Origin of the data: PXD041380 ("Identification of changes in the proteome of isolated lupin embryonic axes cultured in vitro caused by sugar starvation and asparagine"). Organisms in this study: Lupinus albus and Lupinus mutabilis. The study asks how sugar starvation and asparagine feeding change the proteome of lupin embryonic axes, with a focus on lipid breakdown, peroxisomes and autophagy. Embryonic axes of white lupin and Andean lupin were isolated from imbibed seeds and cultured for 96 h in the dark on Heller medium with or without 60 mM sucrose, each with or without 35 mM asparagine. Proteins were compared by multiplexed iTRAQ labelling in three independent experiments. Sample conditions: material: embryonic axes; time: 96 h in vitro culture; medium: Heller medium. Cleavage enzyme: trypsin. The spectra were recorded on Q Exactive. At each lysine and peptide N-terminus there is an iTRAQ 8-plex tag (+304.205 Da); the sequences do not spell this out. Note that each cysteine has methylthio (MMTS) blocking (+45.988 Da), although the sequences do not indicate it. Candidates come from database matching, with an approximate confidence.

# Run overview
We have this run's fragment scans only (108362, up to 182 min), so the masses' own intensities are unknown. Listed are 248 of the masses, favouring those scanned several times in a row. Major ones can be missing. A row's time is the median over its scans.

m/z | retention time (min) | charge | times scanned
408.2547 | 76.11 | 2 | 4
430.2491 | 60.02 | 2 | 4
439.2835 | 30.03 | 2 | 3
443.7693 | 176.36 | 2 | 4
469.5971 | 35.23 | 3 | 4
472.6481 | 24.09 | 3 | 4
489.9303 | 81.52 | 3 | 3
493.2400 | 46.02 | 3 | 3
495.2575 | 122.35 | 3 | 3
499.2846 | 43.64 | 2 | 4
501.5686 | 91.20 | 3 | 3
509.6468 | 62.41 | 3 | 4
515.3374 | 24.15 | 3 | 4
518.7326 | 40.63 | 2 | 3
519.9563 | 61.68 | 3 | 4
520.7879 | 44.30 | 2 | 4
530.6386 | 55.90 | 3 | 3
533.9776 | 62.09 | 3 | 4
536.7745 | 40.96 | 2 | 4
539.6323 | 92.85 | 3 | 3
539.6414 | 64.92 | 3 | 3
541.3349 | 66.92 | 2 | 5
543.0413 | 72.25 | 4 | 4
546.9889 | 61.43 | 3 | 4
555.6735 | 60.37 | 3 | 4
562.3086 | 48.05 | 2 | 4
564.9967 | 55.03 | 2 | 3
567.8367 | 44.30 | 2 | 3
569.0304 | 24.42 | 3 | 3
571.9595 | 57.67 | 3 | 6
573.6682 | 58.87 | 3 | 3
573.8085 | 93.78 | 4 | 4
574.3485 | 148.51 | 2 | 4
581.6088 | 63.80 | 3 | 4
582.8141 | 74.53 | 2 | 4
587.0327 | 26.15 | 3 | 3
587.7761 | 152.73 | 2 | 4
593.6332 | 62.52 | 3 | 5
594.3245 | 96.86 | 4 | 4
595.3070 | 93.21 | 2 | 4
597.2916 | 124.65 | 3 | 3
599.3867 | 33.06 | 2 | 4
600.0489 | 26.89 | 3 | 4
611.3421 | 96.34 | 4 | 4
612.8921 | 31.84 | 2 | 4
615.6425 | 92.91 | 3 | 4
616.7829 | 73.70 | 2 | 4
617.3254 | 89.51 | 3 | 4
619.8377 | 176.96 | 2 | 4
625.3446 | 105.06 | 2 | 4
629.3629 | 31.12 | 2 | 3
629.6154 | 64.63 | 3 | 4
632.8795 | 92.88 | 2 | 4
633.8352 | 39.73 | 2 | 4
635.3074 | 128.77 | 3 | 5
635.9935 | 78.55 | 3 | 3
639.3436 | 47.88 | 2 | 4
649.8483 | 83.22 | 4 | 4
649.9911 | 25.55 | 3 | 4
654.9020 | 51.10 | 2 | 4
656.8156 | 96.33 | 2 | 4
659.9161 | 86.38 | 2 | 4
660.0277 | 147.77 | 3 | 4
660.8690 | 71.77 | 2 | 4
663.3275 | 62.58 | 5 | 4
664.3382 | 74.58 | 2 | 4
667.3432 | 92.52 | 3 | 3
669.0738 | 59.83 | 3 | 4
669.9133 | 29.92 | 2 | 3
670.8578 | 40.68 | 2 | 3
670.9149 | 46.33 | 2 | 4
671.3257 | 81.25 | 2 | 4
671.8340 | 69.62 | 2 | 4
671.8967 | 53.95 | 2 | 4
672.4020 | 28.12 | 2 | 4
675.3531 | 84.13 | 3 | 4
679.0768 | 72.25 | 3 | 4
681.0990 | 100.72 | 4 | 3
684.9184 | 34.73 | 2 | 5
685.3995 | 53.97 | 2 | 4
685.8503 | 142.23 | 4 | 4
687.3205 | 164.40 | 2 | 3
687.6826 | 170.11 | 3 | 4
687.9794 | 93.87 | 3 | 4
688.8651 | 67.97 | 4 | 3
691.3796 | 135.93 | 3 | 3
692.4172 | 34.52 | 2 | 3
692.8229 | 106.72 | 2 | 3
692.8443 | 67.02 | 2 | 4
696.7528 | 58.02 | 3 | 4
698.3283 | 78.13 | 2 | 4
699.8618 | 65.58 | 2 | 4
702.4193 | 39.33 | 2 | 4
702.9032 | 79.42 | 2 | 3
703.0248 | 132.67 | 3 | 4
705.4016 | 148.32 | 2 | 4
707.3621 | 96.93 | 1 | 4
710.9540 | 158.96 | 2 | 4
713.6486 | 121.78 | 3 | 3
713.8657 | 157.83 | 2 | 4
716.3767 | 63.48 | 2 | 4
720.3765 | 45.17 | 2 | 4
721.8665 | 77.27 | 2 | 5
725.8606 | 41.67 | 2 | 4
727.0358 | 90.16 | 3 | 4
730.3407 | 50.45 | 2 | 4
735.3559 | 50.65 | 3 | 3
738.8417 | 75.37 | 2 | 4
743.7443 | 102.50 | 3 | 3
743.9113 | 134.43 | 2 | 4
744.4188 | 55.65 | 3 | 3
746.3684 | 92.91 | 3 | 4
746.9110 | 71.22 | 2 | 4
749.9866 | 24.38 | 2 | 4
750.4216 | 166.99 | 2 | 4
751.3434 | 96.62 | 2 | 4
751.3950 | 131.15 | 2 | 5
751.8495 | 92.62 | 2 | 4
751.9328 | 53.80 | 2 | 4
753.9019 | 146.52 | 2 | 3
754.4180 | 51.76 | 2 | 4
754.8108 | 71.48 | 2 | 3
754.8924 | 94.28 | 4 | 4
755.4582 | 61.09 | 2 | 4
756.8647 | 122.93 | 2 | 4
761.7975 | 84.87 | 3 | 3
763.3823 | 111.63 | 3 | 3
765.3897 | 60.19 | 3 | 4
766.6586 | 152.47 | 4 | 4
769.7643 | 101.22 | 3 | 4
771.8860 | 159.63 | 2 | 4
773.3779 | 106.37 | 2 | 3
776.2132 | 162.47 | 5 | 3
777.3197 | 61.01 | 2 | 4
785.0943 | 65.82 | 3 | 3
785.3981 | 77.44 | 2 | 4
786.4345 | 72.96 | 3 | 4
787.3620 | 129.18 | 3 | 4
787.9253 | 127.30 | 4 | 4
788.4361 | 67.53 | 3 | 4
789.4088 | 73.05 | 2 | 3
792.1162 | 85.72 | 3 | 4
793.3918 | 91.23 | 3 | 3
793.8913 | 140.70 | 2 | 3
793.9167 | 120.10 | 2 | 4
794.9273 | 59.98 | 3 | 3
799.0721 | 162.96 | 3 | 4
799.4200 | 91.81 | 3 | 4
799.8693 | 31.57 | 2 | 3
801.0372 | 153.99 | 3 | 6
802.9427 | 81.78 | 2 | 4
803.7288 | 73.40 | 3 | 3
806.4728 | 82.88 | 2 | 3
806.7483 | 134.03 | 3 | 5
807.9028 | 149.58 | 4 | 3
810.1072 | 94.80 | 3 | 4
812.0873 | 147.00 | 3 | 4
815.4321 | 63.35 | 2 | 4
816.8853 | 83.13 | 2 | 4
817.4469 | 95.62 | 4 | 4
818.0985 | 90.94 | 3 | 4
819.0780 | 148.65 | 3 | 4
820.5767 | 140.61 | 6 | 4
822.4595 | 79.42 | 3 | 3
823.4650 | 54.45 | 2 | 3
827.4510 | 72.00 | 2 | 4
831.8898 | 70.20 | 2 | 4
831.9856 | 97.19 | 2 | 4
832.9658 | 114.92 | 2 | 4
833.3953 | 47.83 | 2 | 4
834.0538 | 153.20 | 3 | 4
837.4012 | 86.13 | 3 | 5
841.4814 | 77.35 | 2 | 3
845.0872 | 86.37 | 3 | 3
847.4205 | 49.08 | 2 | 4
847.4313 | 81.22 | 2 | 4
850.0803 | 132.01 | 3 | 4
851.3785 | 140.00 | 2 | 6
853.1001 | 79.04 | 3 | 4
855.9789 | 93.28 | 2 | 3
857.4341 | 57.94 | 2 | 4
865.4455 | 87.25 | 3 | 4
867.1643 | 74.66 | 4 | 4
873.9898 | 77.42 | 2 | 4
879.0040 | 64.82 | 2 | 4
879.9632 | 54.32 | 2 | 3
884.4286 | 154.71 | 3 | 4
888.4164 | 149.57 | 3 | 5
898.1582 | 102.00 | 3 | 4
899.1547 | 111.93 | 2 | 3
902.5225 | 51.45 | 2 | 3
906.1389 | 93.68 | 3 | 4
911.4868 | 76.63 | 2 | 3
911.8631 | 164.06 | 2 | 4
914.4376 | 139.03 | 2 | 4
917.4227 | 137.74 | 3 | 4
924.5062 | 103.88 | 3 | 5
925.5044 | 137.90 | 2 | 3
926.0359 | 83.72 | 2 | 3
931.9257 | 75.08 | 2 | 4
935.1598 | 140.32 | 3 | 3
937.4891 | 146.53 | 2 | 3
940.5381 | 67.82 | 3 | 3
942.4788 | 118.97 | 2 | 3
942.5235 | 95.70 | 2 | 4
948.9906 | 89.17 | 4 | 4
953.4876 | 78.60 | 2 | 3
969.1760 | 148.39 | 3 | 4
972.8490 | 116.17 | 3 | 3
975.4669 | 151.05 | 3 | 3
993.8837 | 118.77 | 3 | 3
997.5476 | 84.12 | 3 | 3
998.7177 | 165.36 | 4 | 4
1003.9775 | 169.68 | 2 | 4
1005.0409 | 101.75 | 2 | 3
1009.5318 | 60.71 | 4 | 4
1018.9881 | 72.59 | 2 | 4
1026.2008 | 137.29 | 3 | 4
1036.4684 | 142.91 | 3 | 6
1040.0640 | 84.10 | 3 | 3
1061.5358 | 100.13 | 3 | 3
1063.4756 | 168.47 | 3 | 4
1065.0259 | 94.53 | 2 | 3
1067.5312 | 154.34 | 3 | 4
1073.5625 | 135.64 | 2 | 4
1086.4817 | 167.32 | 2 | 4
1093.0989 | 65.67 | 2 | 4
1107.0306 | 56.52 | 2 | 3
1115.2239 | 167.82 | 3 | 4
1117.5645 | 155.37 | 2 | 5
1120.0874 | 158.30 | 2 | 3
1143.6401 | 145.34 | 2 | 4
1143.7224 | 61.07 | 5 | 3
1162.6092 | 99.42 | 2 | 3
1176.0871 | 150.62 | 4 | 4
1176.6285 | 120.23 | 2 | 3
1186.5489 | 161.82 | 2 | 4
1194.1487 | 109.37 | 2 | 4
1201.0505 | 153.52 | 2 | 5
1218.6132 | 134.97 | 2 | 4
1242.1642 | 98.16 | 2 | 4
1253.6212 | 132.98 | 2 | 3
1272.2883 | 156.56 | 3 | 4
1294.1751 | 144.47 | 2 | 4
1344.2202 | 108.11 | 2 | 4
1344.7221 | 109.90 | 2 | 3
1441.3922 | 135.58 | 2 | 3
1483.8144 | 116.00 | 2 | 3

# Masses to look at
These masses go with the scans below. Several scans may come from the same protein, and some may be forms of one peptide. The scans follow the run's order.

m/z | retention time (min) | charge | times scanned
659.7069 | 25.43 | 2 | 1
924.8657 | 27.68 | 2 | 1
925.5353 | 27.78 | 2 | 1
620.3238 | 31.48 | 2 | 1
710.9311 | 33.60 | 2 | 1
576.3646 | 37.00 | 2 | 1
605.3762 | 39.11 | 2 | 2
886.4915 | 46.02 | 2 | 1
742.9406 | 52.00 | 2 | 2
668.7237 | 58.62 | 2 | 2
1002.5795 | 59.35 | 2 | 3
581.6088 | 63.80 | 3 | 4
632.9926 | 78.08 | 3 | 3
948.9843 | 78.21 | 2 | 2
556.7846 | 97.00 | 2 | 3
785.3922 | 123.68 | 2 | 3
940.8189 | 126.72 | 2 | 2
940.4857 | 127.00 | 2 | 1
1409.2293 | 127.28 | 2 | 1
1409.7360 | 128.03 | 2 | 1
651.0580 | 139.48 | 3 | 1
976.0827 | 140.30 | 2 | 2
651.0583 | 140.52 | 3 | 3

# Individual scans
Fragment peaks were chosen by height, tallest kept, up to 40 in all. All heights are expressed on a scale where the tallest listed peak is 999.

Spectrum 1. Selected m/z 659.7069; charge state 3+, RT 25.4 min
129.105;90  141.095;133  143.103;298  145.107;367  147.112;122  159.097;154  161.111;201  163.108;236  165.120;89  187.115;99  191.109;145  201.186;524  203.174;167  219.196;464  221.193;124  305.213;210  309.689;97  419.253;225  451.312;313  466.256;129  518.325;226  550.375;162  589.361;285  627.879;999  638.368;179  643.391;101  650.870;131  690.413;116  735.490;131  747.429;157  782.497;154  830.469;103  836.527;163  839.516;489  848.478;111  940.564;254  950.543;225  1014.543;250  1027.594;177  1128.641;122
Putative peptide: AAAAASTGPATPPASK (0.70); or other (0.30)
Protein: ATP synthase subunit beta (Lalb_Chr06g0165711, A0A6A5N0X9, Lupinus albus), if the peptide is right
Peak assignments: 518.325 b_3, 589.361 b_4, 747.429 b_6, 848.478 b_7, 830.469 b_7-H2O, 305.213 tag ion

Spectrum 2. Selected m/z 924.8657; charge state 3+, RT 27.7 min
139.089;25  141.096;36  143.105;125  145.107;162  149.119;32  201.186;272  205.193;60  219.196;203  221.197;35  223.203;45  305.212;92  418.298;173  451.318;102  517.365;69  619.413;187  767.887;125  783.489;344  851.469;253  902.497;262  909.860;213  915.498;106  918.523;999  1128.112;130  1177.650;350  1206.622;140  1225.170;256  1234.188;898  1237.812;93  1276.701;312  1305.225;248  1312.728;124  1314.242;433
Putative peptide: LVESQETDRGDRPTKK selected as M+1 (0.85); or other (0.15)
Protein: Peptidyl-prolyl cis-trans isomerase (Lalb_Chr02g0144561, A0A6A5MVZ7, Lupinus albus)
Peak assignments: 451.318 y_1, 1237.812 y_5, 619.413 y_5++, 783.489 y_8++, 1128.112 y_14++, 1177.650 y_15++, 418.298 b_1, 517.365 b_2, 1206.622 b_8, 767.887 b_11++, 918.523 precursor-H2O+++, 305.212 tag ion

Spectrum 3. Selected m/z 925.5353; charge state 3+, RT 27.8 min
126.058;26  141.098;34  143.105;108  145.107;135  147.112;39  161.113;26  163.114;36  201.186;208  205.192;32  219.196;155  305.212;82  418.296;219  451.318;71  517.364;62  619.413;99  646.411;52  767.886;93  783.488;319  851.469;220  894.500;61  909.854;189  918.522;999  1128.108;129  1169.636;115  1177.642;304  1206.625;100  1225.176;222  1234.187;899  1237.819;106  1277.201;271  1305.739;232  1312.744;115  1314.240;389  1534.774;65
Putative peptide: LVESQETDRGDRPTKK selected as M+3 (0.90)
Protein: Peptidyl-prolyl cis-trans isomerase (Lalb_Chr02g0144561, A0A6A5MVZ7, Lupinus albus)
Peak assignments: 451.318 y_1, 1237.819 y_5, 619.413 y_5++, 783.488 y_8++, 1128.108 y_14++, 1177.642 y_15++, 418.296 b_1, 517.364 b_2, 646.411 b_3, 1206.625 b_8, 1534.774 b_11, 767.886 b_11++, 918.522 precursor-H2O+++, 305.212 tag ion

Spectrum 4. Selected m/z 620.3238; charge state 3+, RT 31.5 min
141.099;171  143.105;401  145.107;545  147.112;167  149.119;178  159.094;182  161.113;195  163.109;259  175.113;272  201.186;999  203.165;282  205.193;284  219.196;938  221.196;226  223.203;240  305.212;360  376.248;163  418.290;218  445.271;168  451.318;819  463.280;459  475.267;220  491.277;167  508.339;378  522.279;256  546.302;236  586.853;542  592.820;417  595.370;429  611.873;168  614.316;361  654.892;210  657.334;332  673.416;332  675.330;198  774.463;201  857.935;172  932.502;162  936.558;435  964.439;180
Putative peptide: RYGTLSSDEASAAAR (0.90)
Protein: WPP domain-containing protein (LLUT_LOCUS24864, A0AAV1XQF5, Lupinus luteus)
Peak assignments: 475.267 y_5, 546.302 y_6, 964.439 y_10, 592.820 b_8++, 657.334 b_9++, 614.316 precursor-H2O+++, 305.212 tag ion

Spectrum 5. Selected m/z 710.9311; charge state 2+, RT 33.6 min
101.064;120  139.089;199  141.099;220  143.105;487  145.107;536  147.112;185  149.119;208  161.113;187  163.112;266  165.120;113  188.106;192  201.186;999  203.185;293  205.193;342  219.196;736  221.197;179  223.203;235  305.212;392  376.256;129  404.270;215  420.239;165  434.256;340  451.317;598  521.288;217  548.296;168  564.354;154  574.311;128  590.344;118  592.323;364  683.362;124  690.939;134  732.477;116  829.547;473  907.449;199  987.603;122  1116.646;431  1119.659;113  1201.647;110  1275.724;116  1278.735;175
Putative peptide: ESAPPALK (0.95)
Protein: ATP synthase 24 kDa subunit, mitochondrial (Lalb_Chr07g0184761, A0A6A4Q8T7, Lupinus albus)
Peak assignments: 451.317 y_1, 829.547 y_5, 987.603 y_7, 434.256 b_1, 521.288 b_2, 592.323 b_3, 574.311 b_3-H2O, 305.212 tag ion

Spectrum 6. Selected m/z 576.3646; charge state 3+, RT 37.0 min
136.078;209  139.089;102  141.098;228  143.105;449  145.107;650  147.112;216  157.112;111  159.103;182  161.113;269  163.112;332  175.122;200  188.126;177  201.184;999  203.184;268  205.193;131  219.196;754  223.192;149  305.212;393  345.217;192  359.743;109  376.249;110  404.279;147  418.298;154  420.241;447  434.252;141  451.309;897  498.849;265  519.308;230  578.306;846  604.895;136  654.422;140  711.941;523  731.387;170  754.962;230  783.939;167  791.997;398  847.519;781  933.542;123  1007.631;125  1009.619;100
Putative peptide: DVPDLKK (0.50); or other (0.50)
Protein: Putative fasciclin-like arabinogalactan protein (Lalb_Chr01g0021311, A0A6A4R7V5, Lupinus albus), if the peptide is right
Peak assignments: 498.849 y_3++, 604.895 y_5++, 654.422 y_6++, 420.241 b_1, 519.308 b_2, 731.387 b_4, 305.212 tag ion

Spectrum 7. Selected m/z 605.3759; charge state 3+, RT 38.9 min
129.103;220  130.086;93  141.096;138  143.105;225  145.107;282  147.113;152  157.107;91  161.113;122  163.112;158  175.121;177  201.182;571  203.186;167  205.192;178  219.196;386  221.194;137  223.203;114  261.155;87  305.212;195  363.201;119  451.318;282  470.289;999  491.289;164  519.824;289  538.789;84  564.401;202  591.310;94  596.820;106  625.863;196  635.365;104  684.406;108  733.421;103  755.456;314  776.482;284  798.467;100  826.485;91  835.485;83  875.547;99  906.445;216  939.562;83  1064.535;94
Putative peptide: SKDVPDLK (0.95)
Protein: Putative fasciclin-like arabinogalactan protein (Lalb_Chr01g0021311, A0A6A4R7V5, Lupinus albus)
Peak assignments: 451.318 y_1, 564.401 y_2, 776.482 y_4, 875.547 y_5, 939.562 b_3, 470.289 b_3++, 519.824 b_4++, 625.863 b_6++, 305.212 tag ion

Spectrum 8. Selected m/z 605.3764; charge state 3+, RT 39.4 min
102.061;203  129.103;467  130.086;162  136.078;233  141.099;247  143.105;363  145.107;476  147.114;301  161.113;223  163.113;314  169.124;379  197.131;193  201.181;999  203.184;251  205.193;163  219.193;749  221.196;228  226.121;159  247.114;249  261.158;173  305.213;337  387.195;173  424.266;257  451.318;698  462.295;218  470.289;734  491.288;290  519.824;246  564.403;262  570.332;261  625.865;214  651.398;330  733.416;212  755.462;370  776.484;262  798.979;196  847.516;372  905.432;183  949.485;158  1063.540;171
The same precursor as scan 7. Shared peaks include that scan's b_3++, b_4++, b_6++, y_1, y_2 and y_4.
Putative peptide: SKDVPDLK (0.95)
Protein: Putative fasciclin-like arabinogalactan protein (Lalb_Chr01g0021311, A0A6A4R7V5, Lupinus albus)
Peak assignments: 451.318 y_1, 564.403 y_2, 776.484 y_4, 470.289 b_3++, 519.824 b_4++, 625.865 b_6++, 305.213 tag ion

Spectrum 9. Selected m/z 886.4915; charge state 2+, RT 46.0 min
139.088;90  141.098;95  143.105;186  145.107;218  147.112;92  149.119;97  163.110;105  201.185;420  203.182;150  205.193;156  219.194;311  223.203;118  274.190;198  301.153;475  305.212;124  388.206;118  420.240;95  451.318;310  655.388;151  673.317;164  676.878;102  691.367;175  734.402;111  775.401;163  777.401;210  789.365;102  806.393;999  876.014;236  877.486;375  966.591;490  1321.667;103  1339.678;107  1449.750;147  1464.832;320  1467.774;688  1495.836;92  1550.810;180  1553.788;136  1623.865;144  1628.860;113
Putative peptide: DRDDPTLGFK (0.50); or other (0.50)
Protein: Putative bifunctional inhibitor/plant lipid transfer protein/seed storage helical (Lalb_Chr11g0075961, A0A6A4PT65, Lupinus albus), if the peptide is right
Peak assignments: 451.318 y_1, 966.591 y_6, 676.878 y_9++, 420.240 b_1, 691.367 b_3, 806.393 b_4, 1321.667 b_9, 789.365 b_4-NH3, 877.486 precursor-H2O++, 305.212 tag ion

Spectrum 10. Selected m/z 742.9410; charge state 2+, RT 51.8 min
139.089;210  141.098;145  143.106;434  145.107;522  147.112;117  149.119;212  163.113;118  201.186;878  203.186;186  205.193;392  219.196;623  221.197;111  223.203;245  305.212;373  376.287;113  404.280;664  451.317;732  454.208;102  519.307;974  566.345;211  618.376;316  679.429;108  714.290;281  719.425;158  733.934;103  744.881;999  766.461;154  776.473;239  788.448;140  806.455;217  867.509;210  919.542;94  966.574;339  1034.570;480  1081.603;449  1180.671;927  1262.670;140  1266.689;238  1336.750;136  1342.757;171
Putative peptide: VDVTSIDK (0.99)
Protein: Putative isoflavone-7-O-beta-glucoside 6''-O-malonyltransferase (Lalb_Chr21g0318361, A0A6A5LJV3, Lupinus albus)
Peak assignments: 451.317 y_1, 566.345 y_2, 679.429 y_3, 766.461 y_4, 867.509 y_5, 966.574 y_6, 1081.603 y_7, 404.280 b_1, 519.307 b_2, 618.376 b_3, 719.425 b_4, 806.455 b_5, 919.542 b_6, 1034.570 b_7, 788.448 b_5-H2O, 376.287 a_1, 733.934 precursor-H2O++, 305.212 tag ion

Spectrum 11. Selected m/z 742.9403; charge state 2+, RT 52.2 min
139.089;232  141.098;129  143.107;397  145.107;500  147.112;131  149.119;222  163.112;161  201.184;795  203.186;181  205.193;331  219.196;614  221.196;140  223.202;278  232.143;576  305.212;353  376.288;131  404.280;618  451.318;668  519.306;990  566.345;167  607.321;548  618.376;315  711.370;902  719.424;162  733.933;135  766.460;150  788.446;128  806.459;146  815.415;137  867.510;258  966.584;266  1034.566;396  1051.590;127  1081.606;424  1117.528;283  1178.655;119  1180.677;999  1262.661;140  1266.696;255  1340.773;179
The same precursor as scan 10. Shared peaks include that scan's b_5, b_7, y_1, y_2, y_4, y_5, y_6 and y_7.
Putative peptide: VDVTSIDK (0.99)
Protein: Putative isoflavone-7-O-beta-glucoside 6''-O-malonyltransferase (Lalb_Chr21g0318361, A0A6A5LJV3, Lupinus albus)
Peak assignments: 451.318 y_1, 566.345 y_2, 766.460 y_4, 867.510 y_5, 966.584 y_6, 1081.606 y_7, 404.280 b_1, 519.306 b_2, 618.376 b_3, 719.424 b_4, 806.459 b_5, 1034.566 b_7, 788.446 b_5-H2O, 376.288 a_1, 733.933 precursor-H2O++, 305.212 tag ion

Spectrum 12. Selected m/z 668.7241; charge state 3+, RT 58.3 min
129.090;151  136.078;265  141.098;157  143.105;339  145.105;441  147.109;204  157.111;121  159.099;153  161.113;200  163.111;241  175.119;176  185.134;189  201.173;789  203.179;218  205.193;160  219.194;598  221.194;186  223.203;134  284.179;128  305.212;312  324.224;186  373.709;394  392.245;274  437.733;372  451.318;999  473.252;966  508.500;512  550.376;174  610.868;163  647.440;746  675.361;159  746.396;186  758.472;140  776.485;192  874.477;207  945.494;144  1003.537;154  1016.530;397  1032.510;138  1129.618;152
Putative peptide: SPEGAQAALVEPVK (0.99)
Protein: Putative RNA recognition motif domain-containing protein (Lalb_Chr19g0133881, A0A6A5NQI5, Lupinus albus)
Peak assignments: 451.318 y_1, 647.440 y_3, 324.224 y_3++, 776.485 y_4, 392.245 b_1, 675.361 b_4, 746.396 b_5, 945.494 b_7, 1016.530 b_8, 1129.618 b_9, 758.472 y_4-H2O, 305.212 tag ion

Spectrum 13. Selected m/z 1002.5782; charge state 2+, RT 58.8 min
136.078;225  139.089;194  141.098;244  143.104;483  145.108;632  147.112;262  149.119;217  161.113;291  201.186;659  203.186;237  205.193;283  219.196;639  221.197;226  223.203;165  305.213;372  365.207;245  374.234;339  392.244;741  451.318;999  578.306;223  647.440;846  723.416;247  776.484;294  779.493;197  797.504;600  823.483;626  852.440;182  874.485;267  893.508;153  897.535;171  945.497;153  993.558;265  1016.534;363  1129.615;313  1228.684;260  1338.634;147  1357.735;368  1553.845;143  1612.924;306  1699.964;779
The same neutral mass as scan 12, at another charge. Shared peaks include that scan's b_1, b_7, b_8, b_9, y_1, y_3 and y_4.
Putative peptide: SPEGAQAALVEPVK (0.99)
Protein: Putative RNA recognition motif domain-containing protein (Lalb_Chr19g0133881, A0A6A5NQI5, Lupinus albus)
Peak assignments: 451.318 y_1, 647.440 y_3, 776.484 y_4, 1612.924 y_13, 392.244 b_1, 945.497 b_7, 1016.534 b_8, 1129.615 b_9, 1228.684 b_10, 1357.735 b_11, 1553.845 b_13, 305.213 tag ion

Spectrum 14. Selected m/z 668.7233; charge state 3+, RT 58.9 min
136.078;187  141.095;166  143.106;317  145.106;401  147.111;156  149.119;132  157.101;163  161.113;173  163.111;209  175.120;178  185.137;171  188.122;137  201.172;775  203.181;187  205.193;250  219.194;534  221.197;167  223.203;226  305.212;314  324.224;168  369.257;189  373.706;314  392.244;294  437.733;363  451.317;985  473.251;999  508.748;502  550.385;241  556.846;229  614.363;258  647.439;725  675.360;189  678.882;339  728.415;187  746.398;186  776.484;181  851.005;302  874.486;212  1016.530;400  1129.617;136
The same precursor as scan 12. Shared peaks include scan 12's b_4, b_5, b_8, b_9, y_1, y_3, y_3++ and y_4.
Putative peptide: SPEGAQAALVEPVK (0.99)
Protein: Putative RNA recognition motif domain-containing protein (Lalb_Chr19g0133881, A0A6A5NQI5, Lupinus albus)
Peak assignments: 451.317 y_1, 550.385 y_2, 647.439 y_3, 324.224 y_3++, 776.484 y_4, 392.244 b_1, 675.360 b_4, 746.398 b_5, 1016.530 b_8, 1129.617 b_9, 556.846 y_8-H2O++, 305.212 tag ion

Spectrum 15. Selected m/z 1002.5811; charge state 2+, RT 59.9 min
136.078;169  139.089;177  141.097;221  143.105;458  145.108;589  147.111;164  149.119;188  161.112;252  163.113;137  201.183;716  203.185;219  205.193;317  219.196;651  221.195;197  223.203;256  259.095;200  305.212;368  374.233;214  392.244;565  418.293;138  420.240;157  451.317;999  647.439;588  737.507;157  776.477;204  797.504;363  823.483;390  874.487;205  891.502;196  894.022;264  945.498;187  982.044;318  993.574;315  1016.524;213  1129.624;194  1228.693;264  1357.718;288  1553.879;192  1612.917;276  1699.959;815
The same neutral mass as scan 14, at another charge. Shared peaks include that scan's b_1, b_8, b_9, y_1, y_3 and y_4.
Putative peptide: SPEGAQAALVEPVK (0.99)
Protein: Putative RNA recognition motif domain-containing protein (Lalb_Chr19g0133881, A0A6A5NQI5, Lupinus albus)
Peak assignments: 451.317 y_1, 647.439 y_3, 776.477 y_4, 1612.917 y_13, 392.244 b_1, 945.498 b_7, 1016.524 b_8, 1129.624 b_9, 1228.693 b_10, 1357.718 b_11, 1553.879 b_13, 993.574 precursor-H2O++, 305.212 tag ion

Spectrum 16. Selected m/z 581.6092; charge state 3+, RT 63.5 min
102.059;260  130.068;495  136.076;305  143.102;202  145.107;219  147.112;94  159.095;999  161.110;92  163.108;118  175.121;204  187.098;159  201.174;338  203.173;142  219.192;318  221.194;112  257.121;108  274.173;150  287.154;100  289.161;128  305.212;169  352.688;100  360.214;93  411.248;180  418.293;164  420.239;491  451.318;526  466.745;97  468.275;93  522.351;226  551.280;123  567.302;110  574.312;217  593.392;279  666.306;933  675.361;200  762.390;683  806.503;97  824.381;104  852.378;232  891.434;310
Putative peptide: DMDWESTYHVR (0.99)
Protein: aminocyclopropanecarboxylate oxidase (Lalb_Chr17g0347281, A0A6A4P106, Lupinus albus)
Peak assignments: 175.121 y_1, 411.248 y_3, 574.312 y_4, 675.361 y_5, 762.390 y_6, 891.434 y_7, 420.239 b_1, 551.280 b_2, 666.306 b_3, 852.378 b_4, 136.076 imm Y, 159.095 imm W, 305.212 tag ion

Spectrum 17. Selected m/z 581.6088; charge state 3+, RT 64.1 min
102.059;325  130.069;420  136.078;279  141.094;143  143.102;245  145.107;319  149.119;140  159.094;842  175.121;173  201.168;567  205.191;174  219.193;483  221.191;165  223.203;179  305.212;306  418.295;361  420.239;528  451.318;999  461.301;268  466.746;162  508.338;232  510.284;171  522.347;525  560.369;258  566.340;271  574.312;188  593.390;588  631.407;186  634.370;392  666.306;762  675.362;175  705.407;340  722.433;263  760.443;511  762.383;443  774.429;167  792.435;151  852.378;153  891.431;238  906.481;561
Same precursor as scan 16. Recurring here: scan 16's b_1, b_3, b_4, y_1, y_4, y_5, y_6 and y_7.
Putative peptide: DMDWESTYHVR (0.99)
Protein: aminocyclopropanecarboxylate oxidase (Lalb_Chr17g0347281, A0A6A4P106, Lupinus albus)
Peak assignments: 175.121 y_1, 574.312 y_4, 675.362 y_5, 762.383 y_6, 891.431 y_7, 420.239 b_1, 666.306 b_3, 852.378 b_4, 136.078 imm Y, 159.094 imm W, 305.212 tag ion
Another precursor seems to contribute: DTIASNLEAAK/3 at m/z 581.00, with 451.318 y_1, 593.390 y_3, 634.370 b_3, 705.407 b_4, 722.433 y_4, 792.435 b_5, 906.481 b_6

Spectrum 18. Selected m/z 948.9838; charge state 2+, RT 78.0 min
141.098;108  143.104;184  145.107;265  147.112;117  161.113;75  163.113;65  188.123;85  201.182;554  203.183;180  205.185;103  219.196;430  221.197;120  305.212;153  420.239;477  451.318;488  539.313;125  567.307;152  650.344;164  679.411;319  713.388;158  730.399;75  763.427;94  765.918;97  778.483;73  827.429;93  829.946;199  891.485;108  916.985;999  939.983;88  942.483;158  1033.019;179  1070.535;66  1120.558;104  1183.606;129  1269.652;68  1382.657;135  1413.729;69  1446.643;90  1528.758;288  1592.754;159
Putative peptide: DFM(ox)IQGGDFDK (0.99)
Protein: Peptidyl-prolyl cis-trans isomerase (Lalb_Chr02g0144561, A0A6A5MVZ7, Lupinus albus)
Peak assignments: 451.318 y_1, 942.483 y_6, 1070.535 y_7, 420.239 b_1, 567.307 b_2, 827.429 b_4, 1446.643 b_10, 1413.729 y_10-CH4SO, 650.344 b_3-CH4SO, 763.427 b_4-CH4SO, 891.485 b_5-CH4SO, 1120.558 b_8-CH4SO, 1382.657 b_10-CH4SO, 539.313 a_2, 916.985 precursor-CH4SO++, 939.983 precursor-H2O++, 305.212 tag ion

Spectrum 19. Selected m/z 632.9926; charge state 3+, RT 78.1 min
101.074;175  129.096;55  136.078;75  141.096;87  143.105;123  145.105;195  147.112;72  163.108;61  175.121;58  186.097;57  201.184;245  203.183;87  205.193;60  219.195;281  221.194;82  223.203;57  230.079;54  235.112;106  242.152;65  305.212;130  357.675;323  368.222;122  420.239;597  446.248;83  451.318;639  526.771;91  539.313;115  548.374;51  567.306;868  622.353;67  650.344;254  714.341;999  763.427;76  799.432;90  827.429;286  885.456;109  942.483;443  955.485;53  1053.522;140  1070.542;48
Same neutral mass as scan 18, at another charge and at about the same time. Shared peaks include scan 18's b_1, b_2, b_4, y_1, y_6 and y_7.
Putative peptide: DFM(ox)IQGGDFDK (0.99)
Protein: Peptidyl-prolyl cis-trans isomerase (Lalb_Chr02g0144561, A0A6A5MVZ7, Lupinus albus)
Peak assignments: 451.318 y_1, 885.456 y_5, 942.483 y_6, 1070.542 y_7, 420.239 b_1, 567.306 b_2, 714.341 b_3, 827.429 b_4, 955.485 b_5, 1053.522 y_7-NH3, 526.771 y_7-H2O++, 650.344 b_3-CH4SO, 763.427 b_4-CH4SO, 539.313 a_2, 799.432 a_4, 230.079 internal GGD, 242.152 internal IQ, 305.212 tag ion

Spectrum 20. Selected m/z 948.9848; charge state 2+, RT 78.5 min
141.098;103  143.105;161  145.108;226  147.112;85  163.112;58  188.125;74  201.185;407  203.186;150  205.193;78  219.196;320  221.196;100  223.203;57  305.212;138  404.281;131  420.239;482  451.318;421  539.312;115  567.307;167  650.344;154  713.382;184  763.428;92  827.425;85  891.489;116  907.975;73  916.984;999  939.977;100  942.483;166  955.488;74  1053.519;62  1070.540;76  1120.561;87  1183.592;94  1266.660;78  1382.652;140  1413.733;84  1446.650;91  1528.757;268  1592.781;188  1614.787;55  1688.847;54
Same neutral mass as scan 19, in a different charge state and at about the same time. The peaks in common include scan 19's b_1, b_2, b_4, b_5, y_1, y_6 and y_7.
Putative peptide: DFM(ox)IQGGDFDK (0.99)
Protein: Peptidyl-prolyl cis-trans isomerase (Lalb_Chr02g0144561, A0A6A5MVZ7, Lupinus albus)
Peak assignments: 451.318 y_1, 942.483 y_6, 1070.540 y_7, 420.239 b_1, 567.307 b_2, 827.425 b_4, 955.488 b_5, 1446.650 b_10, 1053.519 y_7-NH3, 1266.660 y_9-CH4SO, 1413.733 y_10-CH4SO, 650.344 b_3-CH4SO, 763.428 b_4-CH4SO, 891.489 b_5-CH4SO, 1120.561 b_8-CH4SO, 1382.652 b_10-CH4SO, 539.312 a_2, 916.984 precursor-CH4SO++, 939.977 precursor-H2O++, 305.212 tag ion

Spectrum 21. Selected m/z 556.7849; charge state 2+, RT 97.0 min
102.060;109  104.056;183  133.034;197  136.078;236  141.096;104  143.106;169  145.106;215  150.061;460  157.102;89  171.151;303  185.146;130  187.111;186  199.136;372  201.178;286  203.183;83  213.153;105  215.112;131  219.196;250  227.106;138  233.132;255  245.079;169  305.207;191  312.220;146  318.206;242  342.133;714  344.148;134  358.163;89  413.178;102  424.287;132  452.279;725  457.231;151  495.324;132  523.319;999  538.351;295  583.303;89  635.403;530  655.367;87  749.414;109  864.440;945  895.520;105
Putative peptide: FAPEDVM (0.98)
Protein: Putative translation protein SH3 (Lalb_Chr09g0323581, A0A6A4PYP3, Lupinus albus)
Peak assignments: 150.061 y_1, 452.279 b_1, 523.319 b_2, 749.414 b_4, 864.440 b_5, 424.287 a_1, 495.324 a_2, 344.148 internal EDV

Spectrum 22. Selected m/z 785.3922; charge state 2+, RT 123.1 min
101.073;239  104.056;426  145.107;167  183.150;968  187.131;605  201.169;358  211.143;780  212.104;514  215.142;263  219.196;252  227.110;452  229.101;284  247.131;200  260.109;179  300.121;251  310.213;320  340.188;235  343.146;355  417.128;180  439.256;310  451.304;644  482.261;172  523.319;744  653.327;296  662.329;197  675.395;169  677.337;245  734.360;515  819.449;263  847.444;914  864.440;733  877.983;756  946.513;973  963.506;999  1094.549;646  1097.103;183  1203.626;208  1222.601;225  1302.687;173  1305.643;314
Putative peptide: FAPEDVMQTID (0.99)
Protein: Putative translation protein SH3 (Lalb_Chr09g0323581, A0A6A4PYP3, Lupinus albus)
Peak assignments: 247.131 y_2, 523.319 b_2, 864.440 b_5, 963.506 b_6, 1094.549 b_7, 1222.601 b_8, 1305.643 b_9-H2O

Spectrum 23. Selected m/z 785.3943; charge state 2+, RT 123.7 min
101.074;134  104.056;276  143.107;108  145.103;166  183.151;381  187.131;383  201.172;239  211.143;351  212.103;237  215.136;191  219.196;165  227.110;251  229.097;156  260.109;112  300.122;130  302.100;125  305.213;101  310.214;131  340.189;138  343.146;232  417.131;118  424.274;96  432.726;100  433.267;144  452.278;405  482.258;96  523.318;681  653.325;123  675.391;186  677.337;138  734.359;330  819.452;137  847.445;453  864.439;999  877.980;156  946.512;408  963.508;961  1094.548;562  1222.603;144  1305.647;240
Same precursor as scan 22. The peaks in common include that scan's b_2, b_5, b_6, b_7 and b_8.
Putative peptide: FAPEDVMQTID (0.99)
Protein: Putative translation protein SH3 (Lalb_Chr09g0323581, A0A6A4PYP3, Lupinus albus)
Peak assignments: 452.278 b_1, 523.318 b_2, 864.439 b_5, 963.508 b_6, 1094.548 b_7, 1222.603 b_8, 1305.647 b_9-H2O, 305.213 tag ion

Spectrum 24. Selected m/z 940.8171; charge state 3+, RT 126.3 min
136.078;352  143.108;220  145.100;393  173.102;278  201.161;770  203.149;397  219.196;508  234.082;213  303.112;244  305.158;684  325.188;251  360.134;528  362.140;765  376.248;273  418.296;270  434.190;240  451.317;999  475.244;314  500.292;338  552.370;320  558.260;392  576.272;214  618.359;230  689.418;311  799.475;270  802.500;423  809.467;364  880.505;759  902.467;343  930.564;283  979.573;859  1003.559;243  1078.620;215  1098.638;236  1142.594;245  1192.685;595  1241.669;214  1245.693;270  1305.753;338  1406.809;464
Putative peptide: MLDDGSLTEN(deam)PVVDEVTVEPVVR selected as M+2 (0.50); or REFSDSLQTSTNGVNDNISK (0.10); or MLDDGSLTENPVVDEVTVEPVVR selected as M+3 (0.10); or other (0.30)
Protein: Actin-related protein 7 (LLUT_LOCUS27245, A0AAV1XWJ8, Lupinus luteus), if the peptide is right
Peak assignments for the leading candidate: 799.475 y_7, 1142.594 y_10, 1241.669 y_11

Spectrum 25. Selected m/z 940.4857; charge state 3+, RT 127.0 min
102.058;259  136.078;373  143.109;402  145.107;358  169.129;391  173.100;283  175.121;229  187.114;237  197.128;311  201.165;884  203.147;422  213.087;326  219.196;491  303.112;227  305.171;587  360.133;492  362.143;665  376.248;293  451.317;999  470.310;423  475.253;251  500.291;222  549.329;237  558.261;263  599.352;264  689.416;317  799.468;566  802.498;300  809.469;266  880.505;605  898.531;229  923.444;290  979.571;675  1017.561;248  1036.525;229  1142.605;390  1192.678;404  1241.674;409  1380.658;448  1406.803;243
Putative peptide: MLDDGSLTENPVVDEVTVEPVVR selected as M+2 (0.95); or MLDDGSLTEN(deam)PVVDEVTVEPVVR selected as M+1 (0.05)
Protein: Actin-related protein 7 (LLUT_LOCUS27245, A0AAV1XWJ8, Lupinus luteus)
Peak assignments for the leading candidate: 175.121 y_1, 470.310 y_4, 599.352 y_5, 799.468 y_7, 898.531 y_8, 1142.605 y_10, 1241.674 y_11, 549.329 b_2, 923.444 b_6, 1036.525 b_7, 1380.658 b_10

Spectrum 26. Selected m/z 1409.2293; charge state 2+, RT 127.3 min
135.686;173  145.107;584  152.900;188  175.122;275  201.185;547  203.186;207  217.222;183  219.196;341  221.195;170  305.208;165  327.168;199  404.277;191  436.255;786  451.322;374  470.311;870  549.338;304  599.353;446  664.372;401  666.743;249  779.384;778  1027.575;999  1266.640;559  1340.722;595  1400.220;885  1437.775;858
Putative peptide: MLDDGSLTENPVVDEVTVEPVVR (0.99)
Protein: Actin-related protein 7 (LLUT_LOCUS27245, A0AAV1XWJ8, Lupinus luteus)
Peak assignments: 175.122 y_1, 470.311 y_4, 599.353 y_5, 1027.575 y_9, 1340.722 y_12, 1437.775 y_13, 436.255 b_1, 549.338 b_2, 664.372 b_3, 779.384 b_4, 1266.640 b_9, 1400.220 precursor-H2O++

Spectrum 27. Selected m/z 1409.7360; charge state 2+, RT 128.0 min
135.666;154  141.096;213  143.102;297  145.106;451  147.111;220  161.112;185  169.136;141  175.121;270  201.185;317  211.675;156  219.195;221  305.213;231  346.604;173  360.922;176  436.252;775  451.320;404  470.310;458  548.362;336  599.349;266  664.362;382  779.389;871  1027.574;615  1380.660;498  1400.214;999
Putative peptide: MLDDGSLTENPVVDEVTVEPVVR selected as M+1 (0.90)
Protein: Actin-related protein 7 (LLUT_LOCUS27245, A0AAV1XWJ8, Lupinus luteus)
Peak assignments: 175.121 y_1, 470.310 y_4, 599.349 y_5, 1027.574 y_9, 436.252 b_1, 664.362 b_3, 779.389 b_4, 1380.660 b_10, 1400.214 precursor-H2O++, 305.213 tag ion

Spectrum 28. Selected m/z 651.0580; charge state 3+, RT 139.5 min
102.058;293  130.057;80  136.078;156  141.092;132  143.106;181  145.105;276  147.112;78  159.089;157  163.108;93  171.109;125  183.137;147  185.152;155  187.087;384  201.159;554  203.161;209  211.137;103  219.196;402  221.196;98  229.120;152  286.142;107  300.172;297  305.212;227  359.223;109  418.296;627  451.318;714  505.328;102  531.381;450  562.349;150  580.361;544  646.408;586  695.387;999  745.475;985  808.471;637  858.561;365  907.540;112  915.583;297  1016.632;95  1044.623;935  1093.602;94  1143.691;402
Putative peptide: IIN(deam)VIGEVIDEK (0.99)
Protein: ATP synthase subunit beta (Lalb_Chr06g0165711, A0A6A5N0X9, Lupinus albus)
Peak assignments: 451.318 y_1, 580.361 y_2, 695.387 y_3, 808.471 y_4, 907.540 y_5, 1093.602 y_7, 418.296 b_1, 531.381 b_2, 646.408 b_3, 745.475 b_4, 858.561 b_5, 915.583 b_6, 1044.623 b_7, 1143.691 b_8, 562.349 y_2-H2O, 1016.632 a_7, 229.120 internal IN(deam), 286.142 internal GEV, 305.212 tag ion

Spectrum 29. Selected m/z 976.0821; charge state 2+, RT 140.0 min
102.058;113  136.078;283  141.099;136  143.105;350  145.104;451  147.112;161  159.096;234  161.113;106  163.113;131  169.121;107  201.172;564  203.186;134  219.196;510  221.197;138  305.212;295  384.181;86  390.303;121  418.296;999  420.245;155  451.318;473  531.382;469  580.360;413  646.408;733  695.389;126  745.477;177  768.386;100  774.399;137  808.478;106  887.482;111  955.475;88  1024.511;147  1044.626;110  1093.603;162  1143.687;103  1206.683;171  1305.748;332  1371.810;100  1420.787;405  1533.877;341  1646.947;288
The same neutral mass as scan 28, at another charge. Shared peaks include scan 28's b_4, b_7, b_8, y_1, y_2, y_3, y_4 and y_7.
Putative peptide: IIN(deam)VIGEVIDEK (0.99)
Protein: ATP synthase subunit beta (Lalb_Chr06g0165711, A0A6A5N0X9, Lupinus albus)
Peak assignments: 451.318 y_1, 580.360 y_2, 695.389 y_3, 808.478 y_4, 1093.603 y_7, 1206.683 y_8, 1305.748 y_9, 1420.787 y_10, 1533.877 y_11, 418.296 b_1, 531.382 b_2, 646.408 b_3, 745.477 b_4, 1044.626 b_7, 1143.687 b_8, 1371.810 b_10, 390.303 a_1, 305.212 tag ion

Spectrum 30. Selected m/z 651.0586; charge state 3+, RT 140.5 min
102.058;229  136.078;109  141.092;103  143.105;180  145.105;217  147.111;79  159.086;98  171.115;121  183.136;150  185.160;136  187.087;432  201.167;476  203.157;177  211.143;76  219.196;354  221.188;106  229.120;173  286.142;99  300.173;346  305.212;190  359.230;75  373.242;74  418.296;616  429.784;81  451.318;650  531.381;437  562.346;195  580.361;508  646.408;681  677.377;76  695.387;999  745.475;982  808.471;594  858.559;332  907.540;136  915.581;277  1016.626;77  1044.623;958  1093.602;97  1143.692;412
Same precursor as scan 28. The peaks in common include that scan's b_7, b_8, y_1, y_2, y_3, y_4, y_5 and y_7.
Putative peptide: IIN(deam)VIGEVIDEK (0.99)
Protein: ATP synthase subunit beta (Lalb_Chr06g0165711, A0A6A5N0X9, Lupinus albus)
Peak assignments: 451.318 y_1, 580.361 y_2, 695.387 y_3, 808.471 y_4, 907.540 y_5, 1093.602 y_7, 418.296 b_1, 531.381 b_2, 646.408 b_3, 745.475 b_4, 858.559 b_5, 915.581 b_6, 1044.623 b_7, 1143.692 b_8, 562.346 y_2-H2O, 677.377 y_3-H2O, 1016.626 a_7, 286.142 internal GEV, 305.212 tag ion

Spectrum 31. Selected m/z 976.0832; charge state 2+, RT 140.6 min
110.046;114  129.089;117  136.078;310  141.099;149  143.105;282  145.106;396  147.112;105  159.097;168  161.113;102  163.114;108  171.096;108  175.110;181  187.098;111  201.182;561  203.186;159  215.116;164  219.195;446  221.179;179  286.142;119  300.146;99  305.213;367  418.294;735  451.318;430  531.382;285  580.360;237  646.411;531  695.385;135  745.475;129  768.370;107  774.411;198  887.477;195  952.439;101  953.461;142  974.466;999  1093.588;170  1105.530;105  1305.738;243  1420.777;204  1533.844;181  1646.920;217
The same neutral mass as scan 28, in a different charge state. Shared peaks include that scan's b_1, b_2, b_3, b_4, y_1, y_2, y_3 and y_7.
Putative peptide: IIN(deam)VIGEVIDEK (0.99)
Protein: ATP synthase subunit beta (Lalb_Chr06g0165711, A0A6A5N0X9, Lupinus albus)
Peak assignments: 451.318 y_1, 580.360 y_2, 695.385 y_3, 1093.588 y_7, 1305.738 y_9, 1420.777 y_10, 1533.844 y_11, 418.294 b_1, 531.382 b_2, 646.411 b_3, 745.475 b_4, 305.213 tag ion

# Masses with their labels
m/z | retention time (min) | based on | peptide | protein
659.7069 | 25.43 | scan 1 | AAAAASTGPATPPASK (uncertain) | ATP synthase subunit beta (A0A6A5N0X9), if the peptide is right
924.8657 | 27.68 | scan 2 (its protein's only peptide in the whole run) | LVESQETDRGDRPTKK selected as M+1 | Peptidyl-prolyl cis-trans isomerase (A0A6A5MVZ7) (rests on one peptide)
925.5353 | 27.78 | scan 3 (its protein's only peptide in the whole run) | LVESQETDRGDRPTKK selected as M+3 | Peptidyl-prolyl cis-trans isomerase (A0A6A5MVZ7) (rests on one peptide)
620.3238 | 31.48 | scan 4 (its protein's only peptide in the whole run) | RYGTLSSDEASAAAR | WPP domain-containing protein (A0AAV1XQF5) (rests on one peptide)
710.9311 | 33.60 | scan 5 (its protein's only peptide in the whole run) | ESAPPALK | ATP synthase 24 kDa subunit, mitochondrial (A0A6A4Q8T7) (rests on one peptide)
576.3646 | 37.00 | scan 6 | DVPDLKK (only a guess) | Putative fasciclin-like arabinogalactan protein (A0A6A4R7V5), if the peptide is right
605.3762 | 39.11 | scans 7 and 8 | SKDVPDLK | Putative fasciclin-like arabinogalactan protein (A0A6A4R7V5)
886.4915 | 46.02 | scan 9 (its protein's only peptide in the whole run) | DRDDPTLGFK (only a guess) | Putative bifunctional inhibitor/plant lipid transfer protein/seed storage helical (A0A6A4PT65), if the peptide is right (rests on one peptide)
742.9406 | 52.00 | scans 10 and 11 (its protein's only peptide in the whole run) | VDVTSIDK | Putative isoflavone-7-O-beta-glucoside 6''-O-malonyltransferase (A0A6A5LJV3) (rests on one peptide)
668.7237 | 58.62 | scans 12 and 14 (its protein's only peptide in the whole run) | SPEGAQAALVEPVK | Putative RNA recognition motif domain-containing protein (A0A6A5NQI5) (rests on one peptide)
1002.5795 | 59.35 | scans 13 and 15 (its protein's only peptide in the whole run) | SPEGAQAALVEPVK | Putative RNA recognition motif domain-containing protein (A0A6A5NQI5) (rests on one peptide)
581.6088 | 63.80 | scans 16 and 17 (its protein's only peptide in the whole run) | DMDWESTYHVR | aminocyclopropanecarboxylate oxidase (A0A6A4P106) (rests on one peptide)
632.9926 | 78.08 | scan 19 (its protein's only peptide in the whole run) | DFM(ox)IQGGDFDK | Peptidyl-prolyl cis-trans isomerase (A0A6A5MVZ7) (rests on one peptide)
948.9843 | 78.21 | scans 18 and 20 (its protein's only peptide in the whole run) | DFM(ox)IQGGDFDK | Peptidyl-prolyl cis-trans isomerase (A0A6A5MVZ7) (rests on one peptide)
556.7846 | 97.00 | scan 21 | FAPEDVM | Putative translation protein SH3 (A0A6A4PYP3)
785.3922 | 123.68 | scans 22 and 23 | FAPEDVMQTID | Putative translation protein SH3 (A0A6A4PYP3)
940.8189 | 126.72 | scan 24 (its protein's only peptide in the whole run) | MLDDGSLTEN(deam)PVVDEVTVEPVVR selected as M+2 (uncertain) | Actin-related protein 7 (A0AAV1XWJ8), if the peptide is right (rests on one peptide)
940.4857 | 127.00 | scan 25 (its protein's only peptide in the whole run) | MLDDGSLTENPVVDEVTVEPVVR selected as M+2 | Actin-related protein 7 (A0AAV1XWJ8) (rests on one peptide)
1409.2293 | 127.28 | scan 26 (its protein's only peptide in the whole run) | MLDDGSLTENPVVDEVTVEPVVR | Actin-related protein 7 (A0AAV1XWJ8) (rests on one peptide)
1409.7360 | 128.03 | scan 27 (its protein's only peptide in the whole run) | MLDDGSLTENPVVDEVTVEPVVR selected as M+1 | Actin-related protein 7 (A0AAV1XWJ8) (rests on one peptide)
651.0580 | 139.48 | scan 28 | IIN(deam)VIGEVIDEK | ATP synthase subunit beta (A0A6A5N0X9)
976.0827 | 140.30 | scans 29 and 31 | IIN(deam)VIGEVIDEK | ATP synthase subunit beta (A0A6A5N0X9)
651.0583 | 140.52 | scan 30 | IIN(deam)VIGEVIDEK | ATP synthase subunit beta (A0A6A5N0X9)

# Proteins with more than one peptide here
- Scans 2, 3, 18, 19 and 20: 2 peptides of Peptidyl-prolyl cis-trans isomerase (Lalb_Chr02g0144561, A0A6A5MVZ7, Lupinus albus). These scans cover residues 135-145 and 217-232 of its 244 residues.
- Scans 21, 22 and 23: 2 peptides of Putative translation protein SH3 (Lalb_Chr09g0323581, A0A6A4PYP3, Lupinus albus). These scans cover residues 136-146 of its 146 residues.